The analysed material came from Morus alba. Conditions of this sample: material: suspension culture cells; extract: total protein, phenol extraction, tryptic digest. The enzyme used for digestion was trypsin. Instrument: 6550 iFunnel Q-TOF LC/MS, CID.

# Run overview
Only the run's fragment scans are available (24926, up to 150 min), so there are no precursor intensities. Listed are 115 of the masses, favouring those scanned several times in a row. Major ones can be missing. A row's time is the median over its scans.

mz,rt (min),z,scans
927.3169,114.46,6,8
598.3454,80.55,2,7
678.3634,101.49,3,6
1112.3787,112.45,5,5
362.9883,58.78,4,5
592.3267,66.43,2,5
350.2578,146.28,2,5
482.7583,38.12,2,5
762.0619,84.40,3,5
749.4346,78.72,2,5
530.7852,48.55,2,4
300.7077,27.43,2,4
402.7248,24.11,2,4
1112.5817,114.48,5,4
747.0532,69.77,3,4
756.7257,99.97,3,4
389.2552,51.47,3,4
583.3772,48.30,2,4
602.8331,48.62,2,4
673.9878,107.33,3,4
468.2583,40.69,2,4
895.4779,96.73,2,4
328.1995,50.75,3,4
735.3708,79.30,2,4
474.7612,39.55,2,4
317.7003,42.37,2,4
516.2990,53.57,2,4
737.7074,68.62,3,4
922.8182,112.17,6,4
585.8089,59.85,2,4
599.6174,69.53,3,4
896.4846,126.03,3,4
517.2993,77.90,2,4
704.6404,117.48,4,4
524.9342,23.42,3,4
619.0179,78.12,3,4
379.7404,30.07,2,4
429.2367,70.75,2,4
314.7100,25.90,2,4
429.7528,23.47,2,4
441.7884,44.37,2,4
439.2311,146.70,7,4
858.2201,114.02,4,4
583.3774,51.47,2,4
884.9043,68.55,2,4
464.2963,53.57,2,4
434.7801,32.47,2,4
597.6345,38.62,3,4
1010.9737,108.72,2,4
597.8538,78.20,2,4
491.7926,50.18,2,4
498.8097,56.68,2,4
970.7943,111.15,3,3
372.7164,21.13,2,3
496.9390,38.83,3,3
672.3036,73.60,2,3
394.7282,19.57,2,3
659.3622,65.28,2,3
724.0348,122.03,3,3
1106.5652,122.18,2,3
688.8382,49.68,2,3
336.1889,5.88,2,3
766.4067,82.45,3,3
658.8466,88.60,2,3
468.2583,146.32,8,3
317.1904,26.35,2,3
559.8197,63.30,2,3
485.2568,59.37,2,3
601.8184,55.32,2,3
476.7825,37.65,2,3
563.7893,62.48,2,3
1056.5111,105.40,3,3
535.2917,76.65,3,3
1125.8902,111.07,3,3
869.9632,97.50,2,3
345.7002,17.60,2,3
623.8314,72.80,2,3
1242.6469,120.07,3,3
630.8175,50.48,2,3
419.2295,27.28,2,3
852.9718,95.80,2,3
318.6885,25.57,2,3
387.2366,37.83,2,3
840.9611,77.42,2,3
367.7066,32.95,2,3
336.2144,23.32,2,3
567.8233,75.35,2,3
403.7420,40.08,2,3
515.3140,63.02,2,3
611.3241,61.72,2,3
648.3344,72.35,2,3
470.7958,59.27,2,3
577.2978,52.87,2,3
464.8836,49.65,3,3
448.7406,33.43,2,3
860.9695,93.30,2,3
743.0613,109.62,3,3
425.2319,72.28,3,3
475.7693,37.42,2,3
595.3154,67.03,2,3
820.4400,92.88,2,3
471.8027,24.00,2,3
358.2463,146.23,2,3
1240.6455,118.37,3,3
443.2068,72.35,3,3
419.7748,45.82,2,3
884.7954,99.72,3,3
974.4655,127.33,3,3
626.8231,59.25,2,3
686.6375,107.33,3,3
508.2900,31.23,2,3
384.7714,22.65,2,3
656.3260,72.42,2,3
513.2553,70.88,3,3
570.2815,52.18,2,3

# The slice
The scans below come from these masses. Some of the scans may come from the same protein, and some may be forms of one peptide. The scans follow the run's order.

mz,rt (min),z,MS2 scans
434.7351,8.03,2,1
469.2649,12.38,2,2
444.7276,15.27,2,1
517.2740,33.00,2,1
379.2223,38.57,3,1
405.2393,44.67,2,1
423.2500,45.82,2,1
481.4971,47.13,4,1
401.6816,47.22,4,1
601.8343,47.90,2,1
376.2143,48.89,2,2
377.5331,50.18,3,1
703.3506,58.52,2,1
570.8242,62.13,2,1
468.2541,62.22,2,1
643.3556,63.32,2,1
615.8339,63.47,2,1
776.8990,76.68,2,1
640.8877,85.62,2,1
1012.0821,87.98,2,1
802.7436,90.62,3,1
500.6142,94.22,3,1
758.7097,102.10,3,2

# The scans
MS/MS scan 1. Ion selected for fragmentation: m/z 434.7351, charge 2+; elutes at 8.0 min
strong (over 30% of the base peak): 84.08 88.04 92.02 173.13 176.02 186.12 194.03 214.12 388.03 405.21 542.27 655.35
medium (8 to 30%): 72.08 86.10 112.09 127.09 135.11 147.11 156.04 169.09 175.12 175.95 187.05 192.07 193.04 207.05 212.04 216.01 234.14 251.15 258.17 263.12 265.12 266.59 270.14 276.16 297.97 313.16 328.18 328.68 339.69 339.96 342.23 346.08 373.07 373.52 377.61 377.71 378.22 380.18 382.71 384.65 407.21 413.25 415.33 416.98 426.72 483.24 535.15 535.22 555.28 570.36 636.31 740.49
Assigned peaks:
m/z 175.12: y1 +R
m/z 276.16: y2 +T
m/z 405.21: y3 +E
m/z 542.27: y4 +H
m/z 655.35: y5 +L
m/z 328.18: y5^2
m/z 214.12: b2 +NV
m/z 263.12: y4-NH3^2
m/z 186.12: a2
m/z 72.08: immonium V
m/z 86.10: immonium L/I
m/z 112.09: immonium R-NH3
Interpretation: NVLHETR (prob. 0.99)

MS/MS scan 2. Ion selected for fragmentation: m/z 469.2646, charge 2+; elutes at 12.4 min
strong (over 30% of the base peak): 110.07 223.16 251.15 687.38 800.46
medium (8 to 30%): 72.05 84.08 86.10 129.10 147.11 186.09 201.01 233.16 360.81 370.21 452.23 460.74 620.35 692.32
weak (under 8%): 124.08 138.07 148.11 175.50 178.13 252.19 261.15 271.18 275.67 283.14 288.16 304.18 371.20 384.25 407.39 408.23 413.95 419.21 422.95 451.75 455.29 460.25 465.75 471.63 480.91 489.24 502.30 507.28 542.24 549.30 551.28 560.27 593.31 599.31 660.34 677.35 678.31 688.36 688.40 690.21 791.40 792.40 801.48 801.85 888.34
Assigned peaks:
m/z 261.15: y2 +NK
m/z 502.30: y5 +LAG
m/z 687.38: y7 +AN
m/z 800.46: y8 +I
m/z 251.15: b2 +HI
m/z 620.35: b6
m/z 791.40: b8 +GN
m/z 129.10: y1-H2O
m/z 371.20: y4-H2O
m/z 599.31: y6-NH3
m/z 304.18: b3-H2O
m/z 419.21: b4-NH3
m/z 660.34: b7-NH3
m/z 223.16: a2
m/z 460.25: precursor-H2O^2
m/z 370.21: internal ANLA
m/z 86.10: immonium L/I
m/z 110.07: immonium H
Interpretation: HIANLAGNK (prob. 0.99)

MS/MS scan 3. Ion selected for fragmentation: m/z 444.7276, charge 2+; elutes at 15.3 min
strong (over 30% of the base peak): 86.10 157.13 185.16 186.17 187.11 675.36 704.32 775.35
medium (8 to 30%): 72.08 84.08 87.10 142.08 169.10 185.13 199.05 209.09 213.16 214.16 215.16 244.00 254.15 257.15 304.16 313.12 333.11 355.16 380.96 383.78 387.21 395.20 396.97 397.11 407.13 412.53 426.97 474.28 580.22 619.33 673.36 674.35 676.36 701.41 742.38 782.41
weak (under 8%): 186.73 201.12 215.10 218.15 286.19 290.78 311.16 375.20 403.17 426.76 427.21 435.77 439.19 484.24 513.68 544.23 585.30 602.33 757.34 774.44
Assigned peaks:
m/z 375.20: y3 +AER
m/z 474.28: y4 +V
m/z 704.32: y6 +DD
m/z 775.35: y7 +A
m/z 185.13: b2 +IA
m/z 585.30: b6
m/z 757.34: y7-H2O
m/z 157.13: a2
m/z 72.08: immonium V
m/z 86.10: immonium L/I
Interpretation: IADDVAER (prob. 0.95)

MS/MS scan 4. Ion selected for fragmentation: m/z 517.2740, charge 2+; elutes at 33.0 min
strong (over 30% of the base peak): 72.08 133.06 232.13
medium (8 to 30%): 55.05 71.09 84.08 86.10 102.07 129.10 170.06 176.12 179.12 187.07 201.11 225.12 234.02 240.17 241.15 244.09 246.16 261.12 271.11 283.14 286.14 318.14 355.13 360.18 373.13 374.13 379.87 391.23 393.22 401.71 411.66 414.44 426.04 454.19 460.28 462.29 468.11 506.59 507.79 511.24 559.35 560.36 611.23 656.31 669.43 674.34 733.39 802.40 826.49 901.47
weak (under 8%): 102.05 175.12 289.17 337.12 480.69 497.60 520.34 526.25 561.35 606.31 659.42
Assigned peaks:
m/z 133.06: y1 +N
m/z 232.13: y2 +V
m/z 360.18: y3 +Q
m/z 733.39: y6 +PYI
m/z 674.34: b6
m/z 802.40: b7 +Q
m/z 401.71: b7^2
m/z 901.47: b8 +V
m/z 283.14: b3-H2O
m/z 72.08: immonium V
m/z 84.08: immonium K-NH3
m/z 86.10: immonium L/I
Interpretation: DGKPYIQVN (prob. 0.90)

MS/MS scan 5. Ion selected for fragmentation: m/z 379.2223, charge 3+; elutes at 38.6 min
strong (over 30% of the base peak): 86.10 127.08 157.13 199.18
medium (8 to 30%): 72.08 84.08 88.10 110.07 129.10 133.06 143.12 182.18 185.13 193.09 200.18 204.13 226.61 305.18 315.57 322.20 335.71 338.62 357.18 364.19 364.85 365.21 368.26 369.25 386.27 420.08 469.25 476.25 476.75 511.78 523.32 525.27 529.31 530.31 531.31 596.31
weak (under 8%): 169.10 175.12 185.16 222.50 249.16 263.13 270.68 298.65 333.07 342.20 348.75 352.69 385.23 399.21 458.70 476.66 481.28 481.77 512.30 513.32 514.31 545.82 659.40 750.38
Assigned peaks:
m/z 204.13: y2 +GK
m/z 305.18: y3 +T
m/z 525.27: y5 +GY
m/z 263.13: y5^2
m/z 596.31: y6 +A
m/z 298.65: y6^2
m/z 511.78: y10^2
m/z 185.13: b2 +IA
m/z 369.25: b4 +IA
m/z 270.68: b5^2 +K[+43.0058]
m/z 129.10: y1-H2O
m/z 750.38: y7-NH3
m/z 523.32: b5-NH3
m/z 157.13: a2
m/z 86.10: immonium L/I
Interpretation: IAIAK[+43.0058]AGYTGK (prob. 0.90)

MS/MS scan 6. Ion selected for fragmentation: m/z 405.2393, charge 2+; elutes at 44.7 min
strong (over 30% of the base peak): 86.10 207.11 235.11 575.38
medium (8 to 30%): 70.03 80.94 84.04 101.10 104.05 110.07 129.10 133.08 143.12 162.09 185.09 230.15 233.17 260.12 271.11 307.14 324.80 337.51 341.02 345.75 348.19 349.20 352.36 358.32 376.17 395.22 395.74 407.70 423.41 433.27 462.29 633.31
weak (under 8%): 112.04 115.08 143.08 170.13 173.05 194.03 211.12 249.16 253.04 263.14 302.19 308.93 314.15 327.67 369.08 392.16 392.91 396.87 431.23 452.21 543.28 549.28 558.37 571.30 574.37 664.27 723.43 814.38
Assigned peaks:
m/z 349.20: y3 +TTK
m/z 462.29: y4 +L
m/z 575.38: y5 +I
m/z 235.11: b2 +SF
m/z 348.19: b3 +I
m/z 230.15: y2-H2O
m/z 207.11: a2
m/z 86.10: immonium L/I
Interpretation: SFILTTK (prob. 0.65); or something unlisted (prob. 0.35)

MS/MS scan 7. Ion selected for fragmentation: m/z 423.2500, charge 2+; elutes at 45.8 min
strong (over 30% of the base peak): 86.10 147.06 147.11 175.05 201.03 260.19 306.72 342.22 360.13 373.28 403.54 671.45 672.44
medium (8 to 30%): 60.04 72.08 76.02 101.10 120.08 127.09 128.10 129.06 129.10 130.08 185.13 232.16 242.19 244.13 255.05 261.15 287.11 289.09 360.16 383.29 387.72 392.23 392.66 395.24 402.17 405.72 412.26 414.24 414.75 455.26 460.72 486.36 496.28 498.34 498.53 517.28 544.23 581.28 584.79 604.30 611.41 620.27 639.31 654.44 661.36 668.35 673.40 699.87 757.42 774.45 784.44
Assigned peaks:
m/z 147.11: y1 +K
m/z 260.19: y2 +L
m/z 373.28: y3 +L
m/z 486.36: y4 +L
m/z 671.45: y6 +NA
m/z 774.45: y7 +C
m/z 387.72: y7^2
m/z 175.05: b2 +AC
m/z 289.09: b3 +N
m/z 360.13: b4 +A
m/z 129.10: y1-H2O
m/z 242.19: y2-H2O
m/z 757.42: y7-NH3
m/z 147.06: a2
m/z 414.24: precursor-H2O^2
m/z 412.26: internal NALL
m/z 86.10: immonium L/I
Interpretation: ACNALLLK (prob. 0.99)

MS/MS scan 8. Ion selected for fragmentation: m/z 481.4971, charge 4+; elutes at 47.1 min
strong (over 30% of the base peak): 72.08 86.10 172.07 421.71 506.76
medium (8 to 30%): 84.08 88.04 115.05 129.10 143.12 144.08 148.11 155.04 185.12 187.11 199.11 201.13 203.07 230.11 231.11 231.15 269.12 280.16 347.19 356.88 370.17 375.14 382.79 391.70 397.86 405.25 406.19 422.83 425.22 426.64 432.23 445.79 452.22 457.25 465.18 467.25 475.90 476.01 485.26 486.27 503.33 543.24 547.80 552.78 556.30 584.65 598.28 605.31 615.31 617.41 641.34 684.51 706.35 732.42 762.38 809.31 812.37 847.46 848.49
Assigned peaks:
m/z 641.34: y5
m/z 421.71: y7^2 +SN
m/z 506.76: y9^2 +GL
m/z 556.30: y10^2 +V
m/z 584.65: y16^3
m/z 172.07: b2 +GN
m/z 269.12: b3 +P
m/z 370.17: b4 +T
m/z 598.28: b6 +VE
m/z 812.37: b8 +VD
m/z 605.31: y11-NH3^2
m/z 155.04: b2-NH3
m/z 452.22: b5-NH3
m/z 144.08: a2
m/z 199.11: internal PT
m/z 72.08: immonium V
m/z 86.10: immonium L/I
Interpretation: GNPTVEVDVGLSNGTK[+43.0058]HR (prob. 0.40); or something unlisted (prob. 0.60)

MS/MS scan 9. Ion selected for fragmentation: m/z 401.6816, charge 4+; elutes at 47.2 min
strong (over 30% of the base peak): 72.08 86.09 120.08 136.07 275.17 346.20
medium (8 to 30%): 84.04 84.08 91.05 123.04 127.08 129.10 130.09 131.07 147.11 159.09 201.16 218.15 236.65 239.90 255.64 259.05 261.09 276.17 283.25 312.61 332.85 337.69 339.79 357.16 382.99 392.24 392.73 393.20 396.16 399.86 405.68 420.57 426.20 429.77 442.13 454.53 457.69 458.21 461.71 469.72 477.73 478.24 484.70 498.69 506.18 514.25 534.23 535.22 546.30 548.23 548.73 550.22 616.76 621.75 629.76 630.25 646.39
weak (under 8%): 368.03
Assigned peaks:
m/z 218.15: y2 +AK
m/z 275.17: y3 +G
m/z 346.20: y4 +A
m/z 129.10: y1-H2O
m/z 130.09: y1-NH3
m/z 72.08: immonium V
m/z 84.04: immonium E-H2O
m/z 86.09: immonium L/I
m/z 136.07: immonium Y
Interpretation: IEEELGSEAVYAGAK + a calcium ion in place of two protons (+37.947 Da) (site open) (prob. 0.25); or something unlisted (prob. 0.75)

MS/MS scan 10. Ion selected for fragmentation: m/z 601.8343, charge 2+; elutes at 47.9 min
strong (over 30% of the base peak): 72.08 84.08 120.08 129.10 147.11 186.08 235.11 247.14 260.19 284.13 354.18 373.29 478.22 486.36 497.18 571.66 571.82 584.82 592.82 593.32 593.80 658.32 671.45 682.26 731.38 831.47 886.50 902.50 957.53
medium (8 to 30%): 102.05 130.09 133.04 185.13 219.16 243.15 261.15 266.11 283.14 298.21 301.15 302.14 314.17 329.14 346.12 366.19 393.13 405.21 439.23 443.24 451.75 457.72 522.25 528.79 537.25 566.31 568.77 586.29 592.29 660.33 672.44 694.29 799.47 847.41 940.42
Compared with scan 7, this peptide measures about 357.17 Da heavier. The peaks in common include scan 7's y2, y3, y4 and y6.
Assigned peaks:
m/z 260.19: y2 +LK
m/z 373.29: y3 +L
m/z 486.36: y4 +L
m/z 671.45: y6 +NA
m/z 831.47: y7 +C[+57.0215]
m/z 902.50: y8 +A
m/z 301.15: b2 +EK[+43.0058]
m/z 528.79: b9^2
m/z 129.10: y1-H2O
m/z 130.09: y1-NH3
m/z 443.24: y8-NH3^2
m/z 283.14: b2-H2O
m/z 284.13: b2-NH3
m/z 354.18: b3-H2O
m/z 592.82: precursor-H2O^2
m/z 593.32: precursor-NH3^2
m/z 298.21: internal ALL
m/z 346.12: internal AC[+57.0215]N
m/z 84.08: immonium K-NH3
m/z 133.04: immonium C(cam)
Interpretation: EK[+43.0058]AC[+57.0215]NALLLK (prob. 0.90)

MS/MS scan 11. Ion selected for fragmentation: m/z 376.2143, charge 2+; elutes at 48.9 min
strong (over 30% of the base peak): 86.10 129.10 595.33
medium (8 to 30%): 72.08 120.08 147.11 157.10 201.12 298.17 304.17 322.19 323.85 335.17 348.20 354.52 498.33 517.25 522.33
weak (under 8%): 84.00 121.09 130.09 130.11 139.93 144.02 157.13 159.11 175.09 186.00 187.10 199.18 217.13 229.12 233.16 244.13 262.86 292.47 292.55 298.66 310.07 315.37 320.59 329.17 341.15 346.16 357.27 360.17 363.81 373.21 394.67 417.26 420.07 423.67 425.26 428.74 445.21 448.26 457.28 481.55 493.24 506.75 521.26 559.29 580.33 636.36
Assigned peaks:
m/z 147.11: y1 +K
m/z 335.17: y3 +GM
m/z 448.26: y4 +L
m/z 595.33: y5 +F
m/z 298.17: y5^2
m/z 157.10: b2 +GV
m/z 304.17: b3 +F
m/z 417.26: b4 +L
m/z 130.09: y1-NH3
m/z 129.10: a2
m/z 72.08: immonium V
m/z 86.10: immonium L/I
m/z 120.08: immonium F
Interpretation: GVFLGMK (prob. 0.75); or something unlisted (prob. 0.25)

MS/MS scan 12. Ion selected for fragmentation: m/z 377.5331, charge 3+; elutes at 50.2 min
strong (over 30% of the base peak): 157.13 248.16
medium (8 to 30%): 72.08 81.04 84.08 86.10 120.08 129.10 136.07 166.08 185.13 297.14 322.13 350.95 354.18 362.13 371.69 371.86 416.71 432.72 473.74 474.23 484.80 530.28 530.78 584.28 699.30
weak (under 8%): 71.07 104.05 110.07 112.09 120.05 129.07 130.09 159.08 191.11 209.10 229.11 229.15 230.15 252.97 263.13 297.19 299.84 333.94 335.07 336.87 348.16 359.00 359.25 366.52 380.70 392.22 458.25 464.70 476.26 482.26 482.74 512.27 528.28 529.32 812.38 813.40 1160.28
Assigned peaks:
m/z 248.16: y2 +TK
m/z 476.26: y4 +LD
m/z 380.70: y6^2 +FH
m/z 473.74: y8^2 +DA
m/z 530.28: y9^2 +L
m/z 185.13: b2 +AL
m/z 130.09: y1-NH3
m/z 230.15: y2-H2O
m/z 157.13: a2
m/z 371.86: precursor-NH3^3
m/z 86.10: immonium L/I
m/z 110.07: immonium H
m/z 120.08: immonium F
Interpretation: ALDAFHLDTK (prob. 0.99)

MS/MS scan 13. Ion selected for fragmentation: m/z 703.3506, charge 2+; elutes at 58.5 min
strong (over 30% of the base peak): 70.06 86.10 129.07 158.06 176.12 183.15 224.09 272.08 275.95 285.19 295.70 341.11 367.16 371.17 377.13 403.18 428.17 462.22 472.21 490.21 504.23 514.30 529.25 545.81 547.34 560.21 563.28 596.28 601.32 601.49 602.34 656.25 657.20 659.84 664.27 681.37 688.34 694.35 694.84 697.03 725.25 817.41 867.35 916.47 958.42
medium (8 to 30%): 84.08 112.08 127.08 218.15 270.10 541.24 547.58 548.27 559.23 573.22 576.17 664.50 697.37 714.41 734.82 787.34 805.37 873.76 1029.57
Assigned peaks:
m/z 514.30: y4
m/z 601.32: y5 +S
m/z 714.41: y6 +L
m/z 916.47: y8 +SD
m/z 1029.57: y9 +L
m/z 377.13: b4
m/z 490.21: b5 +L
m/z 805.37: b8 +SDL
m/z 272.08: b3-H2O
m/z 472.21: b5-H2O
m/z 559.23: b6-H2O
m/z 787.34: b8-H2O
m/z 462.22: a5
m/z 694.84: precursor-NH3^2
m/z 70.06: immonium P
m/z 86.10: immonium L/I
Interpretation: SSDSLSDLSPLER (prob. 0.90)

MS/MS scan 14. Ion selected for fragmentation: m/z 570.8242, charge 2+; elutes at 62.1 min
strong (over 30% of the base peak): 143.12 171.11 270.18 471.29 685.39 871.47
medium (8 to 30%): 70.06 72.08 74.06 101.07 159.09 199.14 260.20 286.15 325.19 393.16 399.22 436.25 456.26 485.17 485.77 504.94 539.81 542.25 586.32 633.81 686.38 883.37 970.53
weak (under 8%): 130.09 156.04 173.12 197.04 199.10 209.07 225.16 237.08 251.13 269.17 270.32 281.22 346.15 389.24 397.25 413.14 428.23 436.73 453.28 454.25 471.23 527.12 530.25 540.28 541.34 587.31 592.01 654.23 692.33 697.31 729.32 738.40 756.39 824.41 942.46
Assigned peaks:
m/z 260.20: y2 +IK
m/z 471.29: y4 +PN
m/z 586.32: y5 +D
m/z 685.39: y6 +V
m/z 871.47: y7 +W
m/z 970.53: y8 +V
m/z 485.77: y8^2
m/z 171.11: b2 +AV
m/z 270.18: b3 +V
m/z 456.26: b4 +W
m/z 130.09: y1-NH3
m/z 143.12: a2
m/z 199.14: internal VV
m/z 286.15: internal VW
m/z 70.06: immonium P
m/z 72.08: immonium V
Interpretation: AVVWVDPNIK (prob. 0.99)

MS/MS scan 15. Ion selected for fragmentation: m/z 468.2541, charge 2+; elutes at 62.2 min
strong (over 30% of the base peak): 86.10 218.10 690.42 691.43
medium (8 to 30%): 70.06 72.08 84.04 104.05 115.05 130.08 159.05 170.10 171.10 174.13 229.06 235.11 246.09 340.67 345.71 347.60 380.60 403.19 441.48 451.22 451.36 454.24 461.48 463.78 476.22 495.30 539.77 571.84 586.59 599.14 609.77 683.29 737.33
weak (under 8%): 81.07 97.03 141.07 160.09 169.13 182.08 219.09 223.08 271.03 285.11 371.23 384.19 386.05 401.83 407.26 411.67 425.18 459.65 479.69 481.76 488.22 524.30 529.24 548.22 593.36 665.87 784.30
Assigned peaks:
m/z 407.26: y3 +LFK
m/z 593.36: y5 +VS
m/z 690.42: y6 +P
m/z 345.71: y6^2
m/z 246.09: b2 +NM
m/z 529.24: b5 +PVS
m/z 130.08: y1-NH3
m/z 229.06: b2-NH3
m/z 425.18: b4-NH3
m/z 218.10: a2
m/z 70.06: immonium P
m/z 72.08: immonium V
m/z 86.10: immonium L/I
m/z 104.05: immonium M
Interpretation: NMPVSLFK (prob. 0.80); or something unlisted (prob. 0.20)

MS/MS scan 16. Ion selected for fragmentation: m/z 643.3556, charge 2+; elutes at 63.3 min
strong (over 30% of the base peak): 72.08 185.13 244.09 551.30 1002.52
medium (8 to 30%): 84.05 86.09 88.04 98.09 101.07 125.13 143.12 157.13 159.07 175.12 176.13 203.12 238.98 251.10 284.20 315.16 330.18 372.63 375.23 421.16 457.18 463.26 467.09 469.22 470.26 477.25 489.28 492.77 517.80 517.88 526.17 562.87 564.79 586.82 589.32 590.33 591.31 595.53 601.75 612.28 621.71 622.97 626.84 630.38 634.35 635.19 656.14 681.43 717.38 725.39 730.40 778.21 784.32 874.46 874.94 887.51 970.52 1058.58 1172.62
Assigned peaks:
m/z 175.12: y1 +R
m/z 375.23: y3 +TV
m/z 489.28: y4 +N
m/z 717.38: y6 +DL
m/z 887.51: y8 +GL
m/z 1002.52: y9 +N[+0.9840]
m/z 551.30: y10^2 +V
m/z 1172.62: y11 +A
m/z 586.82: y11^2
m/z 185.13: b2 +IA
m/z 284.20: b3 +V
m/z 492.77: y9-H2O^2
m/z 634.35: precursor-H2O^2
m/z 72.08: immonium V
m/z 88.04: immonium D
Interpretation: IAVN[+0.9840]GLDLNTVR (prob. 0.99)

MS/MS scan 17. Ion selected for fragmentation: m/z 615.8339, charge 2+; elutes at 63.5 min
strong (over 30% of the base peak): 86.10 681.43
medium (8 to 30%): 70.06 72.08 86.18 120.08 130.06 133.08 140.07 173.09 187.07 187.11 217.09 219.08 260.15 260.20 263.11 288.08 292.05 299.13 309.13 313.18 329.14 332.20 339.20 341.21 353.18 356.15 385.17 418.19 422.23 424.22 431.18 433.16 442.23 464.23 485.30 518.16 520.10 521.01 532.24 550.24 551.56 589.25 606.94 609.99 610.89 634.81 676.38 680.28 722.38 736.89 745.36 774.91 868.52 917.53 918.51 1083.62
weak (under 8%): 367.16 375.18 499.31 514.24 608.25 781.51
Assigned peaks:
m/z 260.20: y2 +IK
m/z 485.30: y4 +PQ
m/z 681.43: y6 +PV
m/z 341.21: y6^2
m/z 1083.62: y10
m/z 263.11: b2 +FD
m/z 550.24: b5 +TSV
m/z 532.24: b5-H2O
m/z 70.06: immonium P
m/z 72.08: immonium V
m/z 86.10: immonium L/I
m/z 120.08: immonium F
Interpretation: FDTSVPVPQIK (prob. 0.85); or something unlisted (prob. 0.15)

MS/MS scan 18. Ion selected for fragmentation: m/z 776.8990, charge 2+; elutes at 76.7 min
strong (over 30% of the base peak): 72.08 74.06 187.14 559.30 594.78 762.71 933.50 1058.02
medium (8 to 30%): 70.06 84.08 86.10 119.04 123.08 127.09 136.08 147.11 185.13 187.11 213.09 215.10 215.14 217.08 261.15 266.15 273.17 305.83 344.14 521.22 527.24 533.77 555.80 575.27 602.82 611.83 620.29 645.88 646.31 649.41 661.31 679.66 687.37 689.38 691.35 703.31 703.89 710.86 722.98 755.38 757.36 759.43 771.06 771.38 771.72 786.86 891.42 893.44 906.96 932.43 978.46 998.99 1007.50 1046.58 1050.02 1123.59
Assigned peaks:
m/z 147.11: y1 +K
m/z 559.30: y5
m/z 687.37: y6 +Q
m/z 933.50: y8 +VF
m/z 1046.58: y9 +I
m/z 215.10: b2 +VD
m/z 344.14: b3 +E
m/z 620.29: b5 +YI
m/z 521.22: internal DEYI
m/z 70.06: immonium P
m/z 72.08: immonium V
m/z 86.10: immonium L/I
m/z 136.08: immonium Y
Interpretation: VDEYIVFQPLDSK (prob. 0.99)

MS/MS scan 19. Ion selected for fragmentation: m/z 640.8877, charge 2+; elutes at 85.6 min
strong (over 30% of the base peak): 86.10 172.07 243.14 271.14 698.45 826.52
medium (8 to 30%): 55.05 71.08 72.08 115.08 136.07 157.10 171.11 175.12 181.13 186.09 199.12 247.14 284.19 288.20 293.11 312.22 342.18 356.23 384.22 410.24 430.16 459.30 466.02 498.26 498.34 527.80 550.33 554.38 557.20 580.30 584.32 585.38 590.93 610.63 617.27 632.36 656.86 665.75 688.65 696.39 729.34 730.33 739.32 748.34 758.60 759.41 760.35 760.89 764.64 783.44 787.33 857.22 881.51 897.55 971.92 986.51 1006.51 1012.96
Assigned peaks:
m/z 175.12: y1 +R
m/z 288.20: y2 +L
m/z 498.34: y4 +PI
m/z 585.38: y5 +S
m/z 698.45: y6 +L
m/z 826.52: y7 +Q
m/z 897.55: y8 +A
m/z 172.07: b2 +GN
m/z 271.14: b3 +V
m/z 384.22: b4 +L
m/z 696.39: b7 +AQL
m/z 783.44: b8 +S
m/z 243.14: a3
m/z 356.23: a4
m/z 284.19: internal VLA
m/z 72.08: immonium V
m/z 86.10: immonium L/I
Interpretation: GNVLAQLSPILR (prob. 0.99)

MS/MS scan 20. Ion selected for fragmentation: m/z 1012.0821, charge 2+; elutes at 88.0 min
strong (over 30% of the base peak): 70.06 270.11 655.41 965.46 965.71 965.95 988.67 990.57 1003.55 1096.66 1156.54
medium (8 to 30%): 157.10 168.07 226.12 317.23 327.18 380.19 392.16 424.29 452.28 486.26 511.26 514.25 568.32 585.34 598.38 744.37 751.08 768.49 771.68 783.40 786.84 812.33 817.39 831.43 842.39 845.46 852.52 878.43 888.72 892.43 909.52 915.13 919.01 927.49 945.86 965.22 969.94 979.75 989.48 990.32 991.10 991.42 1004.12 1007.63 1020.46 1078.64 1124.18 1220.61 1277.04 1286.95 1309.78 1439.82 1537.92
Assigned peaks:
m/z 598.38: y6
m/z 655.41: y7 +G
m/z 768.49: y8 +I
m/z 1096.66: y11 +NTI
m/z 1309.78: y13 +NV
m/z 1537.92: y15 +VE
m/z 157.10: b2 +GV
m/z 486.26: b5 +SK[+43.0058]A
m/z 585.34: b6 +V
m/z 927.49: b9 +ENV
m/z 1078.64: y11-H2O
m/z 226.12: b3-H2O
m/z 568.32: b6-NH3
m/z 845.46: b17-NH3^2
m/z 1003.55: precursor-NH3^2
m/z 452.28: internal PALIG
m/z 70.06: immonium P
Interpretation: GVSK[+43.0058]AVENVNTIIGPALIGK (prob. 0.40); or something unlisted (prob. 0.60)

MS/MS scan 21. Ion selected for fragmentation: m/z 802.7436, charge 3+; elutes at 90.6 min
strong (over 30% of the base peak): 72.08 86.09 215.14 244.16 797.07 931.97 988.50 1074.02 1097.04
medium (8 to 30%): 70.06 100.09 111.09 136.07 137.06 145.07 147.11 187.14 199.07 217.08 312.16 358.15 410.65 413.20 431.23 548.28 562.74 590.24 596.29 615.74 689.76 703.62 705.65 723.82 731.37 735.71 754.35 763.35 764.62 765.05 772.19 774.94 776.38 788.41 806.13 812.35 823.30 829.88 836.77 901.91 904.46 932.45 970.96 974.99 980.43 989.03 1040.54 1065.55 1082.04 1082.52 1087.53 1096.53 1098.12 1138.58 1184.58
Assigned peaks: nothing assigned
Interpretation: none found

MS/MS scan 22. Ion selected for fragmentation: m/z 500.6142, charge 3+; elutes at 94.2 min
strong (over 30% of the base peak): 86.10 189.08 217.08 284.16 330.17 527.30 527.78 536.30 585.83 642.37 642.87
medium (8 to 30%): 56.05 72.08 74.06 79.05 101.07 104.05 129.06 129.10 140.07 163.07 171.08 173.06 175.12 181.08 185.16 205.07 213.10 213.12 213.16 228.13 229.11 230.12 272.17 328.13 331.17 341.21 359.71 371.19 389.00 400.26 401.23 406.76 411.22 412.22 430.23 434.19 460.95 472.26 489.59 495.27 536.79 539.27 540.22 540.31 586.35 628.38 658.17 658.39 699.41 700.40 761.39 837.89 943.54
Assigned peaks:
m/z 272.17: y2 +PR
m/z 400.26: y3 +K
m/z 628.38: y5 +DL
m/z 699.41: y6 +A
m/z 406.76: y7^2 +L
m/z 943.54: y8 +M
m/z 472.26: y8^2
m/z 536.30: y9^2 +Q
m/z 585.83: y10^2 +V
m/z 642.37: y11^2 +L
m/z 217.08: b2 +TD
m/z 330.17: b3 +L
m/z 527.30: y9-H2O^2
m/z 527.78: y9-NH3^2
m/z 411.22: b4-H2O
m/z 74.06: a1
m/z 189.08: a2
m/z 72.08: immonium V
m/z 86.10: immonium L/I
m/z 101.07: immonium Q
m/z 104.05: immonium M
Interpretation: TDLVQMLADLKPR (prob. 0.99)

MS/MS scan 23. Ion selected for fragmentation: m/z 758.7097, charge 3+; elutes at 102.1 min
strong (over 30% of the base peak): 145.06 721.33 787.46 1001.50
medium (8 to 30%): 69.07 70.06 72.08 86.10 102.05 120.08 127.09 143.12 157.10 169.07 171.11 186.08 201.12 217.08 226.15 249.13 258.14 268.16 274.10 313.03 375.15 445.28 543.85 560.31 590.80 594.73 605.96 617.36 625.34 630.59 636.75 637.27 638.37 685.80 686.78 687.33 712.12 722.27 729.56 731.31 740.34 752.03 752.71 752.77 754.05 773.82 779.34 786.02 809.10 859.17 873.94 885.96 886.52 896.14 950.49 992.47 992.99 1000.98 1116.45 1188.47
Assigned peaks:
m/z 445.28: y4
m/z 617.36: y6 +AT
m/z 787.46: y8 +GL
m/z 886.52: y9 +V
m/z 885.96: y17^2
m/z 950.49: y18^2 +E
m/z 145.06: b2 +SG
m/z 274.10: b3 +E
m/z 375.15: b4 +T
m/z 1188.47: b11
m/z 752.71: precursor-H2O^3
m/z 72.08: immonium V
m/z 86.10: immonium L/I
m/z 102.05: immonium E
m/z 120.08: immonium F
Interpretation: SGETEDTFIADLSVGLATGQIK with a sodium ion in place of a proton (+21.982 Da); the site is not settled (prob. 0.40); or something unlisted (prob. 0.60)

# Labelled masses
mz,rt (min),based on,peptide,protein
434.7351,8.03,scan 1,NVLHETR,Band 7 domain-containing protein (W9QC73)
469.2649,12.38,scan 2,HIANLAGNK,a variant or close relative of phosphopyruvate hydratase (W9RDF9)
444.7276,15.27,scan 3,IADDVAER,C2 domain-containing protein (W9R331)
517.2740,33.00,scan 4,DGKPYIQVN,Luminal-binding protein 5 (W9RWI9)
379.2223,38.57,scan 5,IAIAK[+43.0058]AGYTGK,phosphopyruvate hydratase (W9RDF9)
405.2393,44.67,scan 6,SFILTTK (uncertain),"Purple acid phosphatase (W9SG88), if the peptide is right"
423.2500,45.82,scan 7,ACNALLLK,phosphopyruvate hydratase (W9RDF9)
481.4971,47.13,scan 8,GNPTVEVDVGLSNGTK[+43.0058]HR (only a guess),"phosphopyruvate hydratase (W9RDF9), if the peptide is right"
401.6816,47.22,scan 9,IEEELGSEAVYAGAK with a calcium ion in place of two protons (+37.947 Da) (unlocalised) (only a guess),"phosphopyruvate hydratase (W9RDF9), if the peptide is right"
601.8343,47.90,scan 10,EK[+43.0058]AC[+57.0215]NALLLK,a variant or close relative of phosphopyruvate hydratase (W9RDF9)
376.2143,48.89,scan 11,GVFLGMK (uncertain),"Xanthoxin dehydrogenase (W9RU72), if the peptide is right"
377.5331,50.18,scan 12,ALDAFHLDTK,Serine hydroxymethyltransferase (W9SNS7)
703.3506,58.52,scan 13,SSDSLSDLSPLER,NECAP PHear domain-containing protein (W9RFB8)
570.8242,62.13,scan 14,AVVWVDPNIK,C2 domain-containing protein (W9R331)
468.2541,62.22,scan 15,NMPVSLFK (uncertain),"Large proline-rich protein BAG6 (W9RF91), if the peptide is right"
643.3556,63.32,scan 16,IAVN[+0.9840]GLDLNTVR,non-reducing end alpha-L-arabinofuranosidase (W9SI03)
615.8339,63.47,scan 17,FDTSVPVPQIK,Quinone oxidoreductase-like protein (W9S0J5)
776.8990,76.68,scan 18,VDEYIVFQPLDSK,Chaperone protein (W9QX74)
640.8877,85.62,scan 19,GNVLAQLSPILR,Purple acid phosphatase (W9SG88)
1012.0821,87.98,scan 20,GVSK[+43.0058]AVENVNTIIGPALIGK (only a guess),"phosphopyruvate hydratase (W9RDF9), if the peptide is right"
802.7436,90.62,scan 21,no label,-
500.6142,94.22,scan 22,TDLVQMLADLKPR,non-reducing end alpha-L-arabinofuranosidase (W9SI03)
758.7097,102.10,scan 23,SGETEDTFIADLSVGLATGQIK with a sodium ion in place of a proton (+21.982 Da) (unlocalised) (only a guess),"phosphopyruvate hydratase (W9RDF9), if the peptide is right"

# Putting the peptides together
- Scans 2, 5, 7 and 10: 4 peptides of phosphopyruvate hydratase (L484_003561, W9RDF9, Morus notabilis) or of its close relatives. Scans 8, 9, 20 and 23 may belong here too.
- Scans 3 and 14: 2 peptides of C2 domain-containing protein (L484_003038, W9R331, Morus notabilis). These scans cover residues 31-40 and 266-273 of its 285 residues.
- Scans 16 and 22: 2 peptides of non-reducing end alpha-L-arabinofuranosidase (L484_027934, W9SI03, Morus notabilis). These scans cover residues 246-258 and 538-549 of its 620 residues.